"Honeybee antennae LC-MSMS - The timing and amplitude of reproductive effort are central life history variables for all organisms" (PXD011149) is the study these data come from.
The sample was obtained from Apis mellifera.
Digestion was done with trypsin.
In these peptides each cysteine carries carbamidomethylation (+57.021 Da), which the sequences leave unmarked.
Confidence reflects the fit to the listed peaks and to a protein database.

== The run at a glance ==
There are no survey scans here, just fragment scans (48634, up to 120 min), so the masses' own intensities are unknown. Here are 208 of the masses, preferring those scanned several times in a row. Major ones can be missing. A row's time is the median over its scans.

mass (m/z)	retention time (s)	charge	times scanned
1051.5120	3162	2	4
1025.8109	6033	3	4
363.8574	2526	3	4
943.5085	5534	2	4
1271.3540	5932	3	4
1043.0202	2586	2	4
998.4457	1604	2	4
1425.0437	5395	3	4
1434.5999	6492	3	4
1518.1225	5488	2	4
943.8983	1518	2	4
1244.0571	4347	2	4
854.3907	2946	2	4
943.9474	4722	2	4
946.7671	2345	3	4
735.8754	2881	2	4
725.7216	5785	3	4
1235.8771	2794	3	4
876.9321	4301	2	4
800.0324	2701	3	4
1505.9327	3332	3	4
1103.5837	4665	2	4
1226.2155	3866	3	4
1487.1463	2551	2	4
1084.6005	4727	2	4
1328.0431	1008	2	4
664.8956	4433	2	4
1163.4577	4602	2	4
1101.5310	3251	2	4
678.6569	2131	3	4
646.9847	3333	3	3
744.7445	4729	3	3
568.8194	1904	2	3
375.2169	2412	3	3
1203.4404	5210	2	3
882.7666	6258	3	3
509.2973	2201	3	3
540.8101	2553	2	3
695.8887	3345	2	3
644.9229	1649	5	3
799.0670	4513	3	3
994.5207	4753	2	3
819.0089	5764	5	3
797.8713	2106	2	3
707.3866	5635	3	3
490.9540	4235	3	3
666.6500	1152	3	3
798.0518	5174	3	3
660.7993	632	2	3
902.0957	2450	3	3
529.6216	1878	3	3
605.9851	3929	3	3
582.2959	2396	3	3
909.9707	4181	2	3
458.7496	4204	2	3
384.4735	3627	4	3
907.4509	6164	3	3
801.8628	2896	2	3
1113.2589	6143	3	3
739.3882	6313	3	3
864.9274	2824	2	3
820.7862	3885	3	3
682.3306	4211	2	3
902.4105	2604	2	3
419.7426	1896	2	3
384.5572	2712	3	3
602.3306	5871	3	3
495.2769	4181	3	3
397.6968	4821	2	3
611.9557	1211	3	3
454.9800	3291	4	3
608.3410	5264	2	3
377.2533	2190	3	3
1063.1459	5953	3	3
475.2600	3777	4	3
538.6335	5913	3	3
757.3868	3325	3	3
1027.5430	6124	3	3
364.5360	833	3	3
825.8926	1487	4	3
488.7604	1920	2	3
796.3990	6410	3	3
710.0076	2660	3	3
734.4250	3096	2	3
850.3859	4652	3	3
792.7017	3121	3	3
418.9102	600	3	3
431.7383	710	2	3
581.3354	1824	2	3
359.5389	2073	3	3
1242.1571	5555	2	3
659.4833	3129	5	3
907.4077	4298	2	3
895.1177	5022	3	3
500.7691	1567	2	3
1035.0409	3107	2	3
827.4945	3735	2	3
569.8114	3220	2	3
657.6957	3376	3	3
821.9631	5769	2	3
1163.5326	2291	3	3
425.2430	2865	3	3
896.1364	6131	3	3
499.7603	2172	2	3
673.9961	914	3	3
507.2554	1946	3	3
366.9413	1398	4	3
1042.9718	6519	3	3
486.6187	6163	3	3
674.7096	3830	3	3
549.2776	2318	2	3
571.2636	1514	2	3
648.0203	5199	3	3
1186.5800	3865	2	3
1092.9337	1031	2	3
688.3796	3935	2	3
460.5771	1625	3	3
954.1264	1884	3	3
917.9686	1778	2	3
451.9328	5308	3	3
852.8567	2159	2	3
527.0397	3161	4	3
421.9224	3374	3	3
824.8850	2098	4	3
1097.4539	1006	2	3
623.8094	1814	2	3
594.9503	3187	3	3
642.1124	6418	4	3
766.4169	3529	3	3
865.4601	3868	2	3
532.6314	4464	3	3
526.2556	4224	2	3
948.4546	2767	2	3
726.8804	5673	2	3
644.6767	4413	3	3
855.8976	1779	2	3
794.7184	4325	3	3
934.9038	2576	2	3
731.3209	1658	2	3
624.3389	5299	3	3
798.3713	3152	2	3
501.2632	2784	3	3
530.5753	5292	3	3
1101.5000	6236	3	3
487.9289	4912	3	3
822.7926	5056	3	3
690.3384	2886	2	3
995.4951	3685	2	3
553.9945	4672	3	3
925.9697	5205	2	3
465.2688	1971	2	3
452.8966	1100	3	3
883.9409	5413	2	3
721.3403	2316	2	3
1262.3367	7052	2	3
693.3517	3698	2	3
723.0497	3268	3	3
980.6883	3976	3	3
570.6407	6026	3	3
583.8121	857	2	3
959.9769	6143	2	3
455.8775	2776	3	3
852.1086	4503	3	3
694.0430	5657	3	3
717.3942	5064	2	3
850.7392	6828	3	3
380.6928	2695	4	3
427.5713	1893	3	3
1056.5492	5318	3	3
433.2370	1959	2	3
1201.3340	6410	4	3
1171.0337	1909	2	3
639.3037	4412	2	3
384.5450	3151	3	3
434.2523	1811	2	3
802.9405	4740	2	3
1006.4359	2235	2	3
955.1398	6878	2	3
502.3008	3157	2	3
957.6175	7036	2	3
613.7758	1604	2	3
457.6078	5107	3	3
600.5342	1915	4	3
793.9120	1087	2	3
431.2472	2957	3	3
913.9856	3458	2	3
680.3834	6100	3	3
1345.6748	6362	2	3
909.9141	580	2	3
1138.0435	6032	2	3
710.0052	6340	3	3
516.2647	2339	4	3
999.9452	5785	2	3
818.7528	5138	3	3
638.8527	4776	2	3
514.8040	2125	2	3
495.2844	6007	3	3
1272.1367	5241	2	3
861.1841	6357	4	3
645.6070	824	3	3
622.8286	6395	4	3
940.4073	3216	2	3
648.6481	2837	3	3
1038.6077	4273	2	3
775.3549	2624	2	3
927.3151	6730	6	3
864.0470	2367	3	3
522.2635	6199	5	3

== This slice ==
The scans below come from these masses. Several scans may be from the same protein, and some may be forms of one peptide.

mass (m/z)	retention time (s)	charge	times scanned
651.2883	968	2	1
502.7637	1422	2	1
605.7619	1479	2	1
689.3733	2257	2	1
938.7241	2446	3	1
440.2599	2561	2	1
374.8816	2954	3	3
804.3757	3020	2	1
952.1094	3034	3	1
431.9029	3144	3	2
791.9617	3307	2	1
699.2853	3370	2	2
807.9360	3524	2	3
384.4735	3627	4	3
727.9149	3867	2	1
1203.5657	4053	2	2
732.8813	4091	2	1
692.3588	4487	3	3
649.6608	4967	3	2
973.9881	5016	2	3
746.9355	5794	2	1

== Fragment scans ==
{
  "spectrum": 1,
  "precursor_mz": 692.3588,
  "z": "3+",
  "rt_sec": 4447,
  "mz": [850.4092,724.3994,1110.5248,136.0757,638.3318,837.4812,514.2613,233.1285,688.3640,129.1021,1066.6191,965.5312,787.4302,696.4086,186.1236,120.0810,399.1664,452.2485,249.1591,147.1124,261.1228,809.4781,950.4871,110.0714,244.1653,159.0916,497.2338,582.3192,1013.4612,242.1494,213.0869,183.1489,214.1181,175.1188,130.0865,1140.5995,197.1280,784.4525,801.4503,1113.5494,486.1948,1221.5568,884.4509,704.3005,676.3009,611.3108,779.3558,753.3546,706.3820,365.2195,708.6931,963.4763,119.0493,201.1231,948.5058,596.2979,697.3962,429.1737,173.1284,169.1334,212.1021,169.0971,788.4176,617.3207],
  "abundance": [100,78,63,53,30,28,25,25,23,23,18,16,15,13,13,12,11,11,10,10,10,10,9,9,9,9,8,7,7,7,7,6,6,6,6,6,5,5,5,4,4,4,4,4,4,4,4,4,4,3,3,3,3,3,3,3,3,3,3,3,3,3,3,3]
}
Plausible peptides:
* KVGDGGPLLQPYPDWSFAK	99%
Peak annotations:
147.1124,y1+
365.2195,y3+
452.2485,y4+
638.3318,y5+
753.3546,y6+
850.4092,y7+
1013.4612,y8+
1110.5248,y9+
514.2613,b6+
611.3108,b7+
724.3994,b8+
837.4812,b9+
965.5312,b10+
129.1021,y1-H2O+
130.0865,y1-NH3+
201.1231,y2-NH3+
1221.5568,y10-NH3+
497.2338,b6-NH3+
706.3820,b8-H2O+
948.5058,b10-NH3+
212.1021,int GGP
213.0869,int PD
233.1285,int PY-CO
242.1494,int LQ
261.1228,int PY
399.1664,int PDW
486.1948,int PDWS
704.3005,int PDWSFA
120.0810,immonium F
136.0757,immonium Y
159.0916,immonium W

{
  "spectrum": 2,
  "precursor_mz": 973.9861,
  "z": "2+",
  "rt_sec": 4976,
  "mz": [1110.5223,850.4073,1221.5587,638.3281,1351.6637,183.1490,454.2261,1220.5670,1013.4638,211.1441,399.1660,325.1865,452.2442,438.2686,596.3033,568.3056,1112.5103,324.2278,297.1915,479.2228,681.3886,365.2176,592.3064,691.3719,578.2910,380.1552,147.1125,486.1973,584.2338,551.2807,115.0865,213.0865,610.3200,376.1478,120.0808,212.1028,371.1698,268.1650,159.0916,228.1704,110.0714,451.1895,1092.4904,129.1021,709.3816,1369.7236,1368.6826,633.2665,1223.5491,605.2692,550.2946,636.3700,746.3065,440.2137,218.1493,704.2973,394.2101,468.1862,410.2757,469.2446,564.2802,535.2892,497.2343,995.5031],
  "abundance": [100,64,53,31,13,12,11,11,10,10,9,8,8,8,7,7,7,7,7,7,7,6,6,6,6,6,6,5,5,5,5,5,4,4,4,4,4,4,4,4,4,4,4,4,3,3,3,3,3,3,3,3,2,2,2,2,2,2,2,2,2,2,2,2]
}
Relative to scan 1, this peptide measures about 128.10 Da lighter. Recurring here: scan 1's y1+, y3+, y4+, y5+, y7+, y8+ and y9+. Moved by the same mass: scan 1's b8+ to 596.3033 (b7+ here), b9+ to 709.3816 (b8+ here).
Plausible peptides:
* VGDGGPLLQPYPDWSFAK	99%
Peak annotations:
147.1125,y1+
218.1493,y2+
365.2176,y3+
452.2442,y4+
638.3281,y5+
850.4073,y7+
1013.4638,y8+
1110.5223,y9+
1351.6637,y11+
596.3033,b7+
709.3816,b8+
1220.5670,y10-H2O+
1221.5587,y10-NH3+
578.2910,b7-H2O+
691.3719,b8-H2O+
129.1021,a2+
568.3056,a7+
681.3886,a8+
183.1490,int PL-CO
211.1441,int PL
212.1028,int GGP
213.0865,int PD
268.1650,int GPL
324.2278,int PLL
325.1865,int GGPL
376.1478,int YPD
399.1660,int PDW
486.1973,int PDWS
633.2665,int PDWSF
704.2973,int PDWSFA
120.0808,immonium F
159.0916,immonium W

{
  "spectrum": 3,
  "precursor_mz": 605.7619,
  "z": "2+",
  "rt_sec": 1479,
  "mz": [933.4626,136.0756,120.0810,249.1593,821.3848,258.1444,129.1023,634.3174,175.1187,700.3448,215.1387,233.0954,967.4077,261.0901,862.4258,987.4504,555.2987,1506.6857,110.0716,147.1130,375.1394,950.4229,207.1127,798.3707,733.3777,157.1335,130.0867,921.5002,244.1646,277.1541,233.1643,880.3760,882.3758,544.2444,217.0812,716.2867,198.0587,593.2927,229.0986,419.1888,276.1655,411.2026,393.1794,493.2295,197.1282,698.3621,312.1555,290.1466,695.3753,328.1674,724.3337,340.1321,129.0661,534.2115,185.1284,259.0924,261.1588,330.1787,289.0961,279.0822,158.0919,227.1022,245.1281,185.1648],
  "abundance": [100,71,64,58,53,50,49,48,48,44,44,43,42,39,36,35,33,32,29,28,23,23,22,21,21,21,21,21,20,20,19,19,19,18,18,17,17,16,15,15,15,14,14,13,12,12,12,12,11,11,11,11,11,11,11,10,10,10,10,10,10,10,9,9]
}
Plausible peptides:
* MEEPMVTDMK	99%
Peak annotations:
147.1130,y1+
393.1794,y3+
593.2927,y5+
724.3337,y6+
821.3848,y7+
411.2026,y7++
950.4229,y8+
261.0901,b2+
129.1023,y1-H2O+
130.0867,y1-NH3+
233.0954,a2+

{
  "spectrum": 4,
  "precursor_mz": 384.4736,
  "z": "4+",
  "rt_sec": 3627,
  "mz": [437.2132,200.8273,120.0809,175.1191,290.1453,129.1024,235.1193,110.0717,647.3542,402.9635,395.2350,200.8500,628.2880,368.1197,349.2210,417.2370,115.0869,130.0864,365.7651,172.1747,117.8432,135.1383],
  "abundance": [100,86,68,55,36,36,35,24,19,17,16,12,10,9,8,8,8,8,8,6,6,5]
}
Plausible peptides:
* IKEALPHVPIFDR	90%
Peak annotations:
175.1191,y1+
290.1453,y2+
437.2132,y3+
647.3542,y5+
395.2350,b7++
235.1193,int PH
110.0717,immonium H
120.0809,immonium F

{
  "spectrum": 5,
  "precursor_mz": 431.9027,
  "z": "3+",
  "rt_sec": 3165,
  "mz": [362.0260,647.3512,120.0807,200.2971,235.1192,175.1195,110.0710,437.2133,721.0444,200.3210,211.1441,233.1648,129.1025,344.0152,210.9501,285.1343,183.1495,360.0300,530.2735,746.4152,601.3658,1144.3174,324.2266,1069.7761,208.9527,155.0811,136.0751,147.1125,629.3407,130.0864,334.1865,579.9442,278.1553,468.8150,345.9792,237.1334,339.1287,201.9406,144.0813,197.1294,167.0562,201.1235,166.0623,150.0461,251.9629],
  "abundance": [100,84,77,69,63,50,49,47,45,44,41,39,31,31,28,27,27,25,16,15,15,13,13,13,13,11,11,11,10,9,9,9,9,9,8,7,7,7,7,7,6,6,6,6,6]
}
Plausible peptides:
* EALPHVPIFDR	70%
Peak annotations:
175.1195,y1+
437.2133,y3+
746.4152,y6+
647.3512,b6+
530.2735,b5-H2O+
629.3407,b6-H2O+
334.1865,int PHV
110.0710,immonium H
120.0807,immonium F

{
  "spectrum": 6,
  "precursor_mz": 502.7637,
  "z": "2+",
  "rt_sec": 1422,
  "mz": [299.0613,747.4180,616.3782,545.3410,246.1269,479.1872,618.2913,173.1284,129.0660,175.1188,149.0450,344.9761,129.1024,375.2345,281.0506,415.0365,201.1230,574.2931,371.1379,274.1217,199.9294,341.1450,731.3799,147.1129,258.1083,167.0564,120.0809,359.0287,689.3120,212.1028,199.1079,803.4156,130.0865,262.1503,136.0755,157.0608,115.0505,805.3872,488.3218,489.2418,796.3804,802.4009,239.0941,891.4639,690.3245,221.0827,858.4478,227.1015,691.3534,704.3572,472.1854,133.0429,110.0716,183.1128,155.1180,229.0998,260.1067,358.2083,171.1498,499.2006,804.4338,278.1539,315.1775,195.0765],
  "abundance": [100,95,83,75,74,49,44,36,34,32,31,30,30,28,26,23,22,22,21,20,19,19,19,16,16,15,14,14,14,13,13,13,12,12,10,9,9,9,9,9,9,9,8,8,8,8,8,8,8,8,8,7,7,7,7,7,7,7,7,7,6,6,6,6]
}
Plausible peptides:
* EQMAGILSR	99%
Peak annotations:
175.1188,y1+
262.1503,y2+
375.2345,y3+
488.3218,y4+
545.3410,y5+
616.3782,y6+
747.4180,y7+
258.1083,b2+
358.2083,y3-NH3+
858.4478,y8-NH3+
371.1379,b3-H2O+
499.2006,b5-H2O+
260.1067,int MAG

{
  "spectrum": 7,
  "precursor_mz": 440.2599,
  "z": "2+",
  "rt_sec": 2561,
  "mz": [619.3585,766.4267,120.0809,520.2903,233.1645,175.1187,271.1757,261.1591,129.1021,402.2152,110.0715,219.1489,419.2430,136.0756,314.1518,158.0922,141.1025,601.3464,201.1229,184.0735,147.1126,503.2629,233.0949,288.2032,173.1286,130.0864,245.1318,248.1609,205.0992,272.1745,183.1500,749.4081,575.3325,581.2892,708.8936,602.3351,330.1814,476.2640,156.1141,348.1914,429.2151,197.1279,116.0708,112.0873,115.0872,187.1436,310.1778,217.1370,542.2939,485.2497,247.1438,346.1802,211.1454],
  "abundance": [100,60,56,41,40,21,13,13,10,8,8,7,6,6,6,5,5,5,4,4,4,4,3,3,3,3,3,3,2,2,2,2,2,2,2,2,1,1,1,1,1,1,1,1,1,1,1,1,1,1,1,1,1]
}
Plausible peptides:
* IFVTMLR	99%
Peak annotations:
175.1187,y1+
288.2032,y2+
419.2430,y3+
520.2903,y4+
619.3585,y5+
766.4267,y6+
261.1591,b2+
158.0922,y1-NH3+
271.1757,y2-NH3+
402.2152,y3-NH3+
503.2629,y4-NH3+
601.3464,y5-H2O+
602.3351,y5-NH3+
233.1645,a2+
173.1286,int VT-CO
201.1229,int VT
205.0992,int TM-CO
217.1370,int ML-CO
219.1489,int FV-CO
233.0949,int TM
245.1318,int ML
247.1438,int FV
330.1814,int FVT-H2O
346.1802,int TML
348.1914,int FVT
112.0873,immonium R-NH3
120.0809,immonium F

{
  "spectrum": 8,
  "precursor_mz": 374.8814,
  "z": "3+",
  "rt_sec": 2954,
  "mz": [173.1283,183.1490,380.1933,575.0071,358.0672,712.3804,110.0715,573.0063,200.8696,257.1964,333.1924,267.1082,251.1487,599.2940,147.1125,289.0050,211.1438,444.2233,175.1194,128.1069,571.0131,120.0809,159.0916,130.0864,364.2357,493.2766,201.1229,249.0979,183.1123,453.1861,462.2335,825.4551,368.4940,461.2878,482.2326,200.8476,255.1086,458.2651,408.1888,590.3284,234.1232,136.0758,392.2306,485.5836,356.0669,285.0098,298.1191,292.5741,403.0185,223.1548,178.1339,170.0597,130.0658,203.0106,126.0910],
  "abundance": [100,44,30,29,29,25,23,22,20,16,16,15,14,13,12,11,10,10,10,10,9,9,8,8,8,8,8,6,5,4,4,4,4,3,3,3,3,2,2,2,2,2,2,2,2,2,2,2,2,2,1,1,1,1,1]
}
Plausible peptides:
* SLPILHEWK	99%
Peak annotations:
147.1125,y1+
333.1924,y2+
462.2335,y3+
599.2940,y4+
712.3804,y5+
825.4551,y6+
201.1229,b2+
130.0864,y1-NH3+
444.2233,y3-H2O+
183.1123,b2-H2O+
173.1283,a2+
183.1490,int LP-CO
211.1438,int LP
223.1548,int LH-CO
249.0979,int HE-H2O
251.1487,int LH
267.1082,int HE
364.2357,int ILH
380.1933,int LHE
453.1861,int HEW
461.2878,int PILH
493.2766,int ILHE
590.3284,int PILHE
110.0715,immonium H
159.0916,immonium W

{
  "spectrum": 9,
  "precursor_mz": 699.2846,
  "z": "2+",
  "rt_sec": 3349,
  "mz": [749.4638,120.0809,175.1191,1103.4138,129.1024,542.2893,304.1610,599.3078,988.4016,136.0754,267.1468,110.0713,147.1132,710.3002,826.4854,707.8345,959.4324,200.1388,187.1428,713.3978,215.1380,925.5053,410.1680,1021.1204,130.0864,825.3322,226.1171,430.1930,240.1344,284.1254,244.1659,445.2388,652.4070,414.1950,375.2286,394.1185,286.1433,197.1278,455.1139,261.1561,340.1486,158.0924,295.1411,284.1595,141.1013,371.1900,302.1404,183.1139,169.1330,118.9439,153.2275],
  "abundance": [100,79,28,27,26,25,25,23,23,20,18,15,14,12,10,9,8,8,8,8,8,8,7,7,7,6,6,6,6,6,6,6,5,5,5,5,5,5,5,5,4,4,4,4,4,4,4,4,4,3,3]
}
Plausible peptides:
* FFDYDFGSDER	99%
Peak annotations:
175.1191,y1+
304.1610,y2+
710.3002,y6+
825.3322,y7+
988.4016,y8+
1103.4138,y9+
295.1411,b2+
410.1680,b3+
158.0924,y1-NH3+
286.1433,y2-H2O+
267.1468,a2+
394.1185,int DYD
120.0809,immonium F
136.0754,immonium Y

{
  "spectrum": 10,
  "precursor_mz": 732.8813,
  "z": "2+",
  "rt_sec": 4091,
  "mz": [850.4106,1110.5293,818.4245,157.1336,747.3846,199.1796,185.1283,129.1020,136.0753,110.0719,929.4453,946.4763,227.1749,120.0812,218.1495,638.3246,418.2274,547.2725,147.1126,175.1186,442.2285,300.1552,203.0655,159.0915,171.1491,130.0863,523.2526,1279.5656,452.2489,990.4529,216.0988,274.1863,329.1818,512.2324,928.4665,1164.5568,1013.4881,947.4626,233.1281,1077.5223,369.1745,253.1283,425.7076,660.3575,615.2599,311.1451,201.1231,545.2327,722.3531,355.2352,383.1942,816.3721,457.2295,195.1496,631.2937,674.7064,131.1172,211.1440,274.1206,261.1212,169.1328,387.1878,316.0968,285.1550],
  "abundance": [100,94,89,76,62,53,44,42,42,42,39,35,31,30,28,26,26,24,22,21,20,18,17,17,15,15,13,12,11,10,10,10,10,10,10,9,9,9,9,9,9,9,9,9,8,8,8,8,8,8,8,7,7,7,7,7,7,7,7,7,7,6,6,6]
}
Relative to scan 2, the neutral mass is about 482.21 Da lighter. The peaks in common include that scan's y1+, y2+, y4+, y5+, y7+ and y9+. Moved by the same mass: scan 2's b8+ to 227.1749 (b2+ here).
Plausible peptides:
* LLQPYPDWSFAK	99%
Peak annotations:
147.1126,y1+
218.1495,y2+
452.2489,y4+
638.3246,y5+
850.4106,y7+
425.7076,y7++
1110.5293,y9+
227.1749,b2+
355.2352,b3+
129.1020,y1-H2O+
130.0863,y1-NH3+
201.1231,y2-NH3+
199.1796,a2+
120.0812,immonium F
136.0753,immonium Y
159.0915,immonium W
Likely also present: ALDSMQASLEAEAK, 2+, precursor 732.36. Ions: b2+ 185.1283, b3+ 300.1552, b4+ 387.1878, y4+ 418.2274, y5+ 547.2725, y6+ 660.3575, y7+ 747.3846, y8+ 818.4245, y9+ 946.4763, y10+ 1077.5223, y11+ 1164.5568

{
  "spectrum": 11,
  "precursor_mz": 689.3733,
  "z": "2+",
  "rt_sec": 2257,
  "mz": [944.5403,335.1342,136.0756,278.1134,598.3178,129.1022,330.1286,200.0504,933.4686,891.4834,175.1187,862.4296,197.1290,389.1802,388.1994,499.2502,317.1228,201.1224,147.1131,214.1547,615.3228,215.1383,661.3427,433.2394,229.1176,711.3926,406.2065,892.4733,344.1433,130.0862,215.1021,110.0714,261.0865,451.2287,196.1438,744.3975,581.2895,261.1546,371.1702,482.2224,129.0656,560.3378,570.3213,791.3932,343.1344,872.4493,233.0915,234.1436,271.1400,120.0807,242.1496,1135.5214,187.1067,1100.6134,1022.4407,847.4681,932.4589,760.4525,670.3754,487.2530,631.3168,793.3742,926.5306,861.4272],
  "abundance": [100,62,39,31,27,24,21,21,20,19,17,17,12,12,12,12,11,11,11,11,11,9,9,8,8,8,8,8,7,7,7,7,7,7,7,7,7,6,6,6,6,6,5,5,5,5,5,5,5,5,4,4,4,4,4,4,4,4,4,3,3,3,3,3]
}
Plausible peptides:
* YNGVPSSLNVISK	99%
Peak annotations:
147.1131,y1+
234.1436,y2+
560.3378,y5+
760.4525,y7+
944.5403,y9+
1100.6134,y11+
278.1134,b2+
335.1342,b3+
932.4589,b9+
129.1022,y1-H2O+
130.0862,y1-NH3+
926.5306,y9-H2O+
261.0865,b2-NH3+
317.1228,b3-H2O+
271.1400,int NGV
499.2502,int PSSLN
598.3178,int PSSLNV
136.0756,immonium Y

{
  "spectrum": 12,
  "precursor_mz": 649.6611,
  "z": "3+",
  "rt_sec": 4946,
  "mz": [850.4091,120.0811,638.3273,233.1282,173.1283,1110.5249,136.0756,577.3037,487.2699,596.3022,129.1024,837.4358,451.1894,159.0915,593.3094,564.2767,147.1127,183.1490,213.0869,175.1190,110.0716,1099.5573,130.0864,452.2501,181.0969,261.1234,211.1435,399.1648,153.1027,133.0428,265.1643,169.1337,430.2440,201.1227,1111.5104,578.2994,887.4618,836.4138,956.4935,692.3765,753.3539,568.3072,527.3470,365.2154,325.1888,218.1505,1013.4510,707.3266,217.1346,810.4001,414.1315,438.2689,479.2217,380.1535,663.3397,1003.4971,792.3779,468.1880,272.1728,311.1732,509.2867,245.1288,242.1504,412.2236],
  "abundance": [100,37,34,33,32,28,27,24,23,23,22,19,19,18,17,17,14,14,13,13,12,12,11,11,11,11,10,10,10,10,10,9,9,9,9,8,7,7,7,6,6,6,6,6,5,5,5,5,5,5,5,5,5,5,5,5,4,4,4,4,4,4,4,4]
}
Same neutral mass as scan 2, at another charge and at about the same time. The peaks in common include that scan's b7+, y1+, y2+, y3+, y4+, y5+, y7+ and y9+.
Plausible peptides:
* VGDGGPLLQPYPDWSFAK	99%
Peak annotations:
147.1127,y1+
218.1505,y2+
365.2154,y3+
452.2501,y4+
638.3273,y5+
753.3539,y6+
850.4091,y7+
1110.5249,y9+
596.3022,b7+
837.4358,b9+
130.0864,y1-NH3+
201.1227,y2-NH3+
129.1024,a2+
568.3072,a7+
183.1490,int PL-CO
211.1435,int PL
213.0869,int PD
233.1282,int PY-CO
242.1504,int LQ
261.1234,int PY
325.1888,int GGPL
399.1648,int PDW
120.0811,immonium F
136.0756,immonium Y
159.0915,immonium W

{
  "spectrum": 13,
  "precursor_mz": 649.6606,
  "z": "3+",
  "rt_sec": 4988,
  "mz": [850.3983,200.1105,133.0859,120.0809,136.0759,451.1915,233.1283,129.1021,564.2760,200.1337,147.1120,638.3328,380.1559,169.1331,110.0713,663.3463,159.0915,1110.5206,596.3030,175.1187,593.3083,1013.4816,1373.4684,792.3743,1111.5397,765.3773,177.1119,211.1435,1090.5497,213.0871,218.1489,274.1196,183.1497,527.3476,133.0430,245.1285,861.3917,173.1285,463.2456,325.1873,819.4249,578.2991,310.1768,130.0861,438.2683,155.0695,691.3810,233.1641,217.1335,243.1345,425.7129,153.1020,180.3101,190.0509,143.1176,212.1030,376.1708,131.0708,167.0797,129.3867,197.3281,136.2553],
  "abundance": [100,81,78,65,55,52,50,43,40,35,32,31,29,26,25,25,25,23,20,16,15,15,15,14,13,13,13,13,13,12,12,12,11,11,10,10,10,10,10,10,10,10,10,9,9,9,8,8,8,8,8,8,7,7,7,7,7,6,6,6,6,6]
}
The same precursor as scan 12. The peaks in common include scan 12's b7+, y1+, y2+, y5+, y7+ and y9+.
Plausible peptides:
* VGDGGPLLQPYPDWSFAK	90%
Peak annotations:
147.1120,y1+
218.1489,y2+
638.3328,y5+
850.3983,y7+
425.7129,y7++
1013.4816,y8+
1110.5206,y9+
596.3030,b7+
130.0861,y1-NH3+
578.2991,b7-H2O+
691.3810,b8-H2O+
819.4249,b9-H2O+
129.1021,a2+
212.1030,int GGP
325.1873,int GGPL
120.0809,immonium F
136.0759,immonium Y
159.0915,immonium W

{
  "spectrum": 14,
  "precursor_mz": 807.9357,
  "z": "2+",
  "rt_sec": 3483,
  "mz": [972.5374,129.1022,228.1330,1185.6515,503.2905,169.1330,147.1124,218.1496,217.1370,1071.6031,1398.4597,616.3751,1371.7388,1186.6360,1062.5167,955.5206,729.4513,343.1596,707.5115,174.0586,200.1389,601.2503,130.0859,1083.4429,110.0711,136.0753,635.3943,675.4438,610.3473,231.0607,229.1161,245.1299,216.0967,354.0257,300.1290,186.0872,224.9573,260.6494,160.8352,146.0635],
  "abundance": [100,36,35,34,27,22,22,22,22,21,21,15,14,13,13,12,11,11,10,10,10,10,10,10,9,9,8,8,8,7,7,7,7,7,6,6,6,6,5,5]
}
Plausible peptides:
* IMNANVNELILNTR	99%
Peak annotations:
503.2905,y4+
616.3751,y5+
729.4513,y6+
972.5374,y8+
1071.6031,y9+
1185.6515,y10+
245.1299,b2+
955.5206,y8-NH3+
217.1370,a2+
186.0872,int NA
200.1389,int LN-CO
216.0967,int NT
228.1330,int LN
300.1290,int NAN
343.1596,int VNE

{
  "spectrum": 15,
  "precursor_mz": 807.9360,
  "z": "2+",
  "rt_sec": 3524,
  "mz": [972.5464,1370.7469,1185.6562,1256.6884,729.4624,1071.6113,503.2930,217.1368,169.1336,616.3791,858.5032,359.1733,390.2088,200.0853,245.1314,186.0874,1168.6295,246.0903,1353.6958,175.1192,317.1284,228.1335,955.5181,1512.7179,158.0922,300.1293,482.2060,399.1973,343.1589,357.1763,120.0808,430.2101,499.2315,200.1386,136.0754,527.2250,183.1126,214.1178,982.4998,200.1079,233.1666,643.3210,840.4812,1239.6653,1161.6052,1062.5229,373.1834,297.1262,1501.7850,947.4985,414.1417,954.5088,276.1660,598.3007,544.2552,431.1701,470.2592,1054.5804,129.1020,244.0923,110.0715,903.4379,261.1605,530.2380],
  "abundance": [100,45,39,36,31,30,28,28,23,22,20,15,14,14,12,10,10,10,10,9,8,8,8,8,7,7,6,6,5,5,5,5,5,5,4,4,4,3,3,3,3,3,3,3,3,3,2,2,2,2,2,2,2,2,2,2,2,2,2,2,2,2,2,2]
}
The same precursor as scan 14. Shared peaks include scan 14's b2+, y4+, y5+, y6+, y8+, y9+ and y10+.
Plausible peptides:
* IMNANVNELILNTR	99%
Peak annotations:
175.1192,y1+
276.1660,y2+
390.2088,y3+
503.2930,y4+
616.3791,y5+
729.4624,y6+
858.5032,y7+
972.5464,y8+
1071.6113,y9+
1185.6562,y10+
1256.6884,y11+
1370.7469,y12+
1501.7850,y13+
245.1314,b2+
359.1733,b3+
430.2101,b4+
544.2552,b5+
643.3210,b6+
158.0922,y1-NH3+
373.1834,y3-NH3+
840.4812,y7-H2O+
955.5181,y8-NH3+
1054.5804,y9-NH3+
1168.6295,y10-NH3+
1239.6653,y11-NH3+
1353.6958,y12-NH3+
527.2250,b5-NH3+
217.1368,a2+
186.0874,int NA
200.1386,int LN-CO
214.1178,int NV
228.1335,int LN
244.0923,int NE
246.0903,int MN
300.1293,int NAN
317.1284,int MNA
343.1589,int VNE
357.1763,int NEL
399.1973,int NANV
431.1701,int MNAN
470.2592,int NELI

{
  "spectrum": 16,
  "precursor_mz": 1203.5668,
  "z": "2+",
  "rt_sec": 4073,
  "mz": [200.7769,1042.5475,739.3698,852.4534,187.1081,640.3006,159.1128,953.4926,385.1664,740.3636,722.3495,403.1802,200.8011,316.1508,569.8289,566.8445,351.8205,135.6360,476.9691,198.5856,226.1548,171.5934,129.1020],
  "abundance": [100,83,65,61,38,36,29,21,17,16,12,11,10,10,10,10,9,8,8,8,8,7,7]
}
Plausible peptides:
* SVESVEDFDNEIPKNQGDVLTA	60%
Peak annotations:
1042.5475,y10+
187.1081,b2+
316.1508,b3+
403.1802,b4+
385.1664,b4-H2O+
159.1128,a2+
640.3006,int PKNQGD

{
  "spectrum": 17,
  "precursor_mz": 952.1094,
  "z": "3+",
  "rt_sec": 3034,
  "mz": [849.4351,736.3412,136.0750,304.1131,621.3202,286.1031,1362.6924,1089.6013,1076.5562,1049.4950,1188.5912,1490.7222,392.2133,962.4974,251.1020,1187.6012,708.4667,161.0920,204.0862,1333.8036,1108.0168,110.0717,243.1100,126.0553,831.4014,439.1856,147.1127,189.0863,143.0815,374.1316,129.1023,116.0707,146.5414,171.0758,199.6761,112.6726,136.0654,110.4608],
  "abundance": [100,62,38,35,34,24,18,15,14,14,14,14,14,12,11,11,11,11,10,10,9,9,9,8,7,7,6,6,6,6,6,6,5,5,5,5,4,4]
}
Plausible peptides:
* TSDYQQNDIHYEGVQNILDTQSSAK	90%
Peak annotations:
147.1127,y1+
392.2133,y4+
621.3202,y6+
736.3412,y7+
849.4351,y8+
1076.5562,y10+
189.0863,b2+
304.1131,b3+
129.1023,y1-H2O+
1187.6012,y11-NH3+
171.0758,b2-H2O+
286.1031,b3-H2O+
161.0920,a2+
243.1100,int QN
110.0717,immonium H
136.0750,immonium Y

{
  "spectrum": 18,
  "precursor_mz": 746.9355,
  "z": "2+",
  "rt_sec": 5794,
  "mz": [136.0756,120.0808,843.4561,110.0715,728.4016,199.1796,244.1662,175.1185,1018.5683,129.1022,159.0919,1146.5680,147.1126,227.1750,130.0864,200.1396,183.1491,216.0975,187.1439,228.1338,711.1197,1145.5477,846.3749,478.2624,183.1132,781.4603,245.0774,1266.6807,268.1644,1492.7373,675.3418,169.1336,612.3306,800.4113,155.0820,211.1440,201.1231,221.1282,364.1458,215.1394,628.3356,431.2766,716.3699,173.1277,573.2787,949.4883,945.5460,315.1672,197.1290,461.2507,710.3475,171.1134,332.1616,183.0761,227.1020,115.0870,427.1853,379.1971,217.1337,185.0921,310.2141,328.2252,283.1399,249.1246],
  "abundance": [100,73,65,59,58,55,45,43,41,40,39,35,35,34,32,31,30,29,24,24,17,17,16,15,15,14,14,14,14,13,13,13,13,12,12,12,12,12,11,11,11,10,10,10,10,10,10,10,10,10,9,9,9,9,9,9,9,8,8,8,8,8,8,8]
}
Plausible peptides:
* LLTFDLTTSQLLK	55%
Peak annotations:
147.1126,y1+
1018.5683,y9+
1266.6807,y11+
227.1750,b2+
328.2252,b3+
129.1022,y1-H2O+
130.0864,y1-NH3+
310.2141,b3-H2O+
199.1796,a2+
120.0808,immonium F

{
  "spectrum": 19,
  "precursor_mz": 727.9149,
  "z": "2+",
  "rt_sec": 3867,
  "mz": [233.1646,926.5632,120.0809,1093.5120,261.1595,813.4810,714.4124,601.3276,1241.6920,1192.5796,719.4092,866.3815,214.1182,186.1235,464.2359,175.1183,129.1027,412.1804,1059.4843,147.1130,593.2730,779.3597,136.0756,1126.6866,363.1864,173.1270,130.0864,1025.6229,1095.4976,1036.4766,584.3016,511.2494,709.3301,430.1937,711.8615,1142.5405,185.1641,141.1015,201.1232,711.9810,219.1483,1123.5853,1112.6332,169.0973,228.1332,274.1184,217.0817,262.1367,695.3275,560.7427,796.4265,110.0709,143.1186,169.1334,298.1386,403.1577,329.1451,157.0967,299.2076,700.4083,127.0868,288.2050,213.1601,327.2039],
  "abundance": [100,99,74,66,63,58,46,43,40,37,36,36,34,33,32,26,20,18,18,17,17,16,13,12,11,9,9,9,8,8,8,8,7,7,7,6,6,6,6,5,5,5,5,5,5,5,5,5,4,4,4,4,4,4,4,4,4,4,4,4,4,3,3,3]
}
Plausible peptides:
* NVDTVLVLPSIER	99%
Peak annotations:
175.1183,y1+
601.3276,y5+
714.4124,y6+
813.4810,y7+
926.5632,y8+
1025.6229,y9+
1126.6866,y10+
214.1182,b2+
329.1451,b3+
430.1937,b4+
584.3016,y5-NH3+
412.1804,b4-H2O+
511.2494,b5-H2O+
186.1235,a2+
173.1270,int TV-CO
185.1641,int VL-CO
201.1232,int TV
213.1601,int VL
217.0817,int DT

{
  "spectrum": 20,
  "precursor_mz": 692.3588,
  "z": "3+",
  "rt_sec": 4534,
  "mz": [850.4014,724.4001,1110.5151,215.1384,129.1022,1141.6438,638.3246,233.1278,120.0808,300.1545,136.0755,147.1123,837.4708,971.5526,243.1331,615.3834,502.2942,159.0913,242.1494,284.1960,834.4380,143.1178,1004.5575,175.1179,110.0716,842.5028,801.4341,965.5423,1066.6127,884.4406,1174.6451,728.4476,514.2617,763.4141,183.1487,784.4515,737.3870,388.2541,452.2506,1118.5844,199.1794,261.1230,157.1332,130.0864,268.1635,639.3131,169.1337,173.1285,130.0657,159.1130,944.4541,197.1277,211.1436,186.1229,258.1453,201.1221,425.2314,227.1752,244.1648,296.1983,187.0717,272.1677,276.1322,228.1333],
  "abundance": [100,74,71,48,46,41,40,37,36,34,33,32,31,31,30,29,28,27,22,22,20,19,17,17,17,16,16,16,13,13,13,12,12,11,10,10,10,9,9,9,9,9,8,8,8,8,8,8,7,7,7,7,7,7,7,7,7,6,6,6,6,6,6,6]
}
The same precursor as scan 1. Shared peaks include that scan's b8+, b9+, b10+, y1+, y4+, y5+, y7+ and y9+.
Plausible peptides:
* KVGDGGPLLQPYPDWSFAK	90%
Peak annotations:
147.1123,y1+
452.2506,y4+
638.3246,y5+
850.4014,y7+
1110.5151,y9+
514.2617,b6+
724.4001,b8+
837.4708,b9+
965.5423,b10+
129.1022,y1-H2O+
130.0864,y1-NH3+
201.1221,y2-NH3+
211.1436,b2-NH3+
268.1635,b3-NH3+
199.1794,int LL-CO
227.1752,int LL
233.1278,int PY-CO
242.1494,int LQ
261.1230,int PY
120.0808,immonium F
136.0755,immonium Y
159.0913,immonium W

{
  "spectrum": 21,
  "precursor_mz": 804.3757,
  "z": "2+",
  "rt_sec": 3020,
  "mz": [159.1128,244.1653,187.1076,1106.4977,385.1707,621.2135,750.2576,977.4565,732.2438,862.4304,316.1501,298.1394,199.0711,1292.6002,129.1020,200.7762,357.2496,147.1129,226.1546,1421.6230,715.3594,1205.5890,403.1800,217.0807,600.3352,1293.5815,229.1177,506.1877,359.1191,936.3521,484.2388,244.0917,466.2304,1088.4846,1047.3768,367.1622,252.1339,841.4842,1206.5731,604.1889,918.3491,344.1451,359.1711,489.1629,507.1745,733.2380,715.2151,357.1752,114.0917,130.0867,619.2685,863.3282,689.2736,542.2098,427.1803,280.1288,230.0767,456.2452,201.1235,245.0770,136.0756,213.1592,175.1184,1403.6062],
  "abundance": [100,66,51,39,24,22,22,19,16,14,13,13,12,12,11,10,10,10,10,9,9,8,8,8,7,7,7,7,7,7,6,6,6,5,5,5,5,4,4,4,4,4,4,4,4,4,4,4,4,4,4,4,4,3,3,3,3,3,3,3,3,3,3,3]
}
Plausible peptides:
* SVESVEDFDNEIPK	99%
Peak annotations:
147.1129,y1+
244.1653,y2+
357.2496,y3+
600.3352,y5+
715.3594,y6+
862.4304,y7+
977.4565,y8+
1106.4977,y9+
1292.6002,y11+
187.1076,b2+
316.1501,b3+
403.1800,b4+
129.1020,y1-H2O+
130.0867,y1-NH3+
226.1546,y2-H2O+
1088.4846,y9-H2O+
298.1394,b3-H2O+
385.1707,b4-H2O+
484.2388,b5-H2O+
159.1128,a2+
199.0711,int ES-H2O
201.1235,int VE-CO
217.0807,int ES
229.1177,int VE
230.0767,int DN
244.0917,int NE
245.0770,int ED
344.1451,int VED
357.1752,int NEI
359.1191,int DNE
506.1877,int FDNE
507.1745,int EDFD

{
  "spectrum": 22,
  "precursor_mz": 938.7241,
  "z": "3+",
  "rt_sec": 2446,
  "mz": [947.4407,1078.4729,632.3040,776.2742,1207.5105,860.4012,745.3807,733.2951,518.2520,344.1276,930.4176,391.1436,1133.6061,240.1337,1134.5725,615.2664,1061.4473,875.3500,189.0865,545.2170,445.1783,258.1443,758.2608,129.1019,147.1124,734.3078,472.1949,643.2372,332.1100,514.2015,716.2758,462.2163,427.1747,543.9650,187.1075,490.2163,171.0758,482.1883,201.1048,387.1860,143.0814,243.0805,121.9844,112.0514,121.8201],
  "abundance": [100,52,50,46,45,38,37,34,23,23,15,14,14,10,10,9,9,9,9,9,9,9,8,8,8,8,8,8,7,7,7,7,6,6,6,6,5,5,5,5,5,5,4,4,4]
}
Plausible peptides:
* STSDVNEPMDTSEDVEMSDINNQEK	99%
Peak annotations:
147.1124,y1+
518.2520,y4+
632.3040,y5+
745.3807,y6+
860.4012,y7+
947.4407,y8+
1078.4729,y9+
1207.5105,y10+
189.0865,b2+
391.1436,b4+
490.2163,b5+
733.2951,b7+
129.1019,y1-H2O+
258.1443,y2-H2O+
387.1860,y3-NH3+
615.2664,y5-NH3+
930.4176,y8-NH3+
1061.4473,y9-NH3+
171.0758,b2-H2O+
472.1949,b5-H2O+
716.2758,b7-NH3+
462.2163,a5+
332.1100,int SED
344.1276,int PMD

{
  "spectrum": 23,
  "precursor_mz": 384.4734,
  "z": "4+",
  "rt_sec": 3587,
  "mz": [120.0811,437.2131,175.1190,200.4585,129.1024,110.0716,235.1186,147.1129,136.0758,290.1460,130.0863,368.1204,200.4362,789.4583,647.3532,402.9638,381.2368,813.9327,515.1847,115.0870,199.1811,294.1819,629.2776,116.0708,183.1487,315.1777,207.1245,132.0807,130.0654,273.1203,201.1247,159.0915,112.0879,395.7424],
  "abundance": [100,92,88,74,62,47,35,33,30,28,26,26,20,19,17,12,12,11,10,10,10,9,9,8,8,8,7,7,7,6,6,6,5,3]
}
Same precursor as scan 4. Recurring here: scan 4's y1+, y2+, y3+ and y5+.
Plausible peptides:
* IKEALPHVPIFDR	90%
Peak annotations:
175.1190,y1+
290.1460,y2+
437.2131,y3+
647.3532,y5+
789.4583,b7+
273.1203,y2-NH3+
315.1777,y5-H2O++
207.1245,int PH-CO
235.1186,int PH
110.0716,immonium H
112.0879,immonium R-NH3
120.0811,immonium F

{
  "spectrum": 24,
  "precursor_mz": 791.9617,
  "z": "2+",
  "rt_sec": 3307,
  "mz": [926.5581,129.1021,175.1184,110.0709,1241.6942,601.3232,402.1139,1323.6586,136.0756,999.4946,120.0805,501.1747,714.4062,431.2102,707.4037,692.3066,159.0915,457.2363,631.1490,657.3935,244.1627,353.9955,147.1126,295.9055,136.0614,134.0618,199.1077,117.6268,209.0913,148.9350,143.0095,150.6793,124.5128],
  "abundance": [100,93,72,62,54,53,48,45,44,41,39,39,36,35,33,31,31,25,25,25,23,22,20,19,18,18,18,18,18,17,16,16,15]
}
Against scan 19, the neutral mass is about 128.09 Da heavier. Recurring here: that scan's y1+, y5+, y6+ and y8+. Moved by the same mass: that scan's b3+ to 457.2363 (b4+ here).
Plausible peptides:
* KNVDTVLVLPSIER	90%
Peak annotations:
175.1184,y1+
601.3232,y5+
714.4062,y6+
926.5581,y8+
1241.6942,y11+
457.2363,b4+

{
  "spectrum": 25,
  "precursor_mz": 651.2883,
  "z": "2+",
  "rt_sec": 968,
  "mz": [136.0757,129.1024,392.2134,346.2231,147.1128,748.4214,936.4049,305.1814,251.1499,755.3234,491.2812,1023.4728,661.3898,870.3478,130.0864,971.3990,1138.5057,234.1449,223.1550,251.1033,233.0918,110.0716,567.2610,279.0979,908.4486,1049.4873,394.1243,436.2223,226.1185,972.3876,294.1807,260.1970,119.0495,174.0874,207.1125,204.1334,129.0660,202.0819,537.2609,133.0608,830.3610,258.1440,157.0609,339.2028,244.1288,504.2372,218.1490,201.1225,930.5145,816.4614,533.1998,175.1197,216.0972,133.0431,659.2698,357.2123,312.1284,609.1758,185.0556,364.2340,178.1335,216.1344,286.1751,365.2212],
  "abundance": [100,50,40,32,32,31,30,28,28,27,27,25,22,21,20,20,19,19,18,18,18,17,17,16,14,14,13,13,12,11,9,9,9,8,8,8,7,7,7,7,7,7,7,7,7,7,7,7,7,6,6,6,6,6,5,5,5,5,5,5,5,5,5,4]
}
Plausible peptides:
* YDDCSGIVSASK	99%
Peak annotations:
147.1128,y1+
234.1449,y2+
305.1814,y3+
392.2134,y4+
491.2812,y5+
661.3898,y7+
748.4214,y8+
908.4486,y9+
1023.4728,y10+
1138.5057,y11+
279.0979,b2+
394.1243,b3+
129.1024,y1-H2O+
130.0864,y1-NH3+
216.1344,y2-H2O+
251.1033,a2+
258.1440,int SGI
357.2123,int SGIV
133.0431,immonium C(cam)
136.0757,immonium Y
Likely also present: NSQTDGMMMSAK, 2+, precursor 650.77. Ions: b2+ 202.0819, y2+ 218.1490, y4+ 436.2223, y5+ 567.2610, y7+ 755.3234, y8+ 870.3478, y9+ 971.3990

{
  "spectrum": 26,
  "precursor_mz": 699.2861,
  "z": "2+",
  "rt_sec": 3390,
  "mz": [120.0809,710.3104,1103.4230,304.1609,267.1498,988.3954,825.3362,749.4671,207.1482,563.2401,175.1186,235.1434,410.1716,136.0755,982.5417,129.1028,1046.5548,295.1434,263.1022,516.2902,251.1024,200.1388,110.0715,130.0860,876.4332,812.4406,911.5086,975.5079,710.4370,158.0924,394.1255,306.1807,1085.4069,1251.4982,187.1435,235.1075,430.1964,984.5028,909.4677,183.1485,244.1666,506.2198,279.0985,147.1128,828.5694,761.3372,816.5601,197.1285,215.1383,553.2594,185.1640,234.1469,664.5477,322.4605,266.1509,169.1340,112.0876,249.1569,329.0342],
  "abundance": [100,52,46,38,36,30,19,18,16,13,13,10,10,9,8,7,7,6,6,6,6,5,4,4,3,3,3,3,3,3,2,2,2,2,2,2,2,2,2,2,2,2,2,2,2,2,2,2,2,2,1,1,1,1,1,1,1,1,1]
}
Same precursor as scan 9. Shared peaks include that scan's b2+, b3+, y1+, y2+, y6+, y7+, y8+ and y9+.
Plausible peptides:
* FFDYDFGSDER	99%
Peak annotations:
175.1186,y1+
304.1609,y2+
506.2198,y4+
563.2401,y5+
710.3104,y6+
825.3362,y7+
988.3954,y8+
1103.4230,y9+
295.1434,b2+
410.1716,b3+
158.0924,y1-NH3+
1085.4069,y9-H2O+
267.1498,a2+
235.1075,int FD-CO
251.1024,int DY-CO
263.1022,int FD
279.0985,int DY
394.1255,int DYD
112.0876,immonium R-NH3
120.0809,immonium F
136.0755,immonium Y

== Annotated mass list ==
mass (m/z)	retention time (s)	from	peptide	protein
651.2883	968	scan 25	YDDCSGIVSASK	Mrjp1
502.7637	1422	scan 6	EQMAGILSR	Icarapin-like (Q5BLY4)
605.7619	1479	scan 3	MEEPMVTDMK	Enolase-phosphatase E1 (A0A7M7L4F2)
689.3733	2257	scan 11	YNGVPSSLNVISK	Mrjp1
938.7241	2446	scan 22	STSDVNEPMDTSEDVEMSDINNQEK	Enolase-phosphatase E1 (A0A7M7L4F2)
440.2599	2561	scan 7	IFVTMLR	Mrjp1
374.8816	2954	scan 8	SLPILHEWK	Mrjp1
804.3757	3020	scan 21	SVESVEDFDNEIPK	Icarapin-like (Q5BLY4)
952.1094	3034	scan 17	TSDYQQNDIHYEGVQNILDTQSSAK	Mrjp1
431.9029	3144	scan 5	EALPHVPIFDR (uncertain)	Mrjp1, if the peptide is right
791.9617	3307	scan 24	KNVDTVLVLPSIER	Icarapin-like (Q5BLY4)
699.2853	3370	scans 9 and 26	FFDYDFGSDER	Mrjp1
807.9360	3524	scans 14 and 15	IMNANVNELILNTR	Mrjp1
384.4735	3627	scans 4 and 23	IKEALPHVPIFDR	Mrjp1
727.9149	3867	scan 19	NVDTVLVLPSIER	Icarapin-like (Q5BLY4)
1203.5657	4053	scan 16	SVESVEDFDNEIPKNQGDVLTA (uncertain)	Icarapin-like (Q5BLY4), if the peptide is right
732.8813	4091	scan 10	LLQPYPDWSFAK	Mrjp1 (or a close relative)
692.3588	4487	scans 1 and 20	KVGDGGPLLQPYPDWSFAK	Mrjp1
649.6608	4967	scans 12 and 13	VGDGGPLLQPYPDWSFAK	Mrjp1
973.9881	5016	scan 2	VGDGGPLLQPYPDWSFAK	Mrjp1
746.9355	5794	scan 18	LLTFDLTTSQLLK (uncertain)	Mrjp1, if the peptide is right

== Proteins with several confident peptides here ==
- Scans 1, 2, 4, 7, 8, 9, 10, 11, 12, 13, 14, 15, 17, 20, 23, 25 and 26: 11 peptides of Major royal jelly protein 1 (Mrjp1, O18330). These scans cover residues 30-49, 76-126, 285-309, 359-371 and 402-415 of its 432 residues. 1 of the peptides could also come from a close relative. Scans 5 and 18 may belong here too.
- Scans 3 and 22: 2 peptides of Enolase-phosphatase E1 (LOC411809, A0A7M7L4F2). These scans cover residues 281-305 and 339-348 of its 743 residues.
- Scans 6, 19, 21 and 24: 4 peptides of Icarapin-like (Q5BLY4). These scans cover residues 33-46, 101-109 and 202-215 of its 223 residues. Scan 16 may belong here too.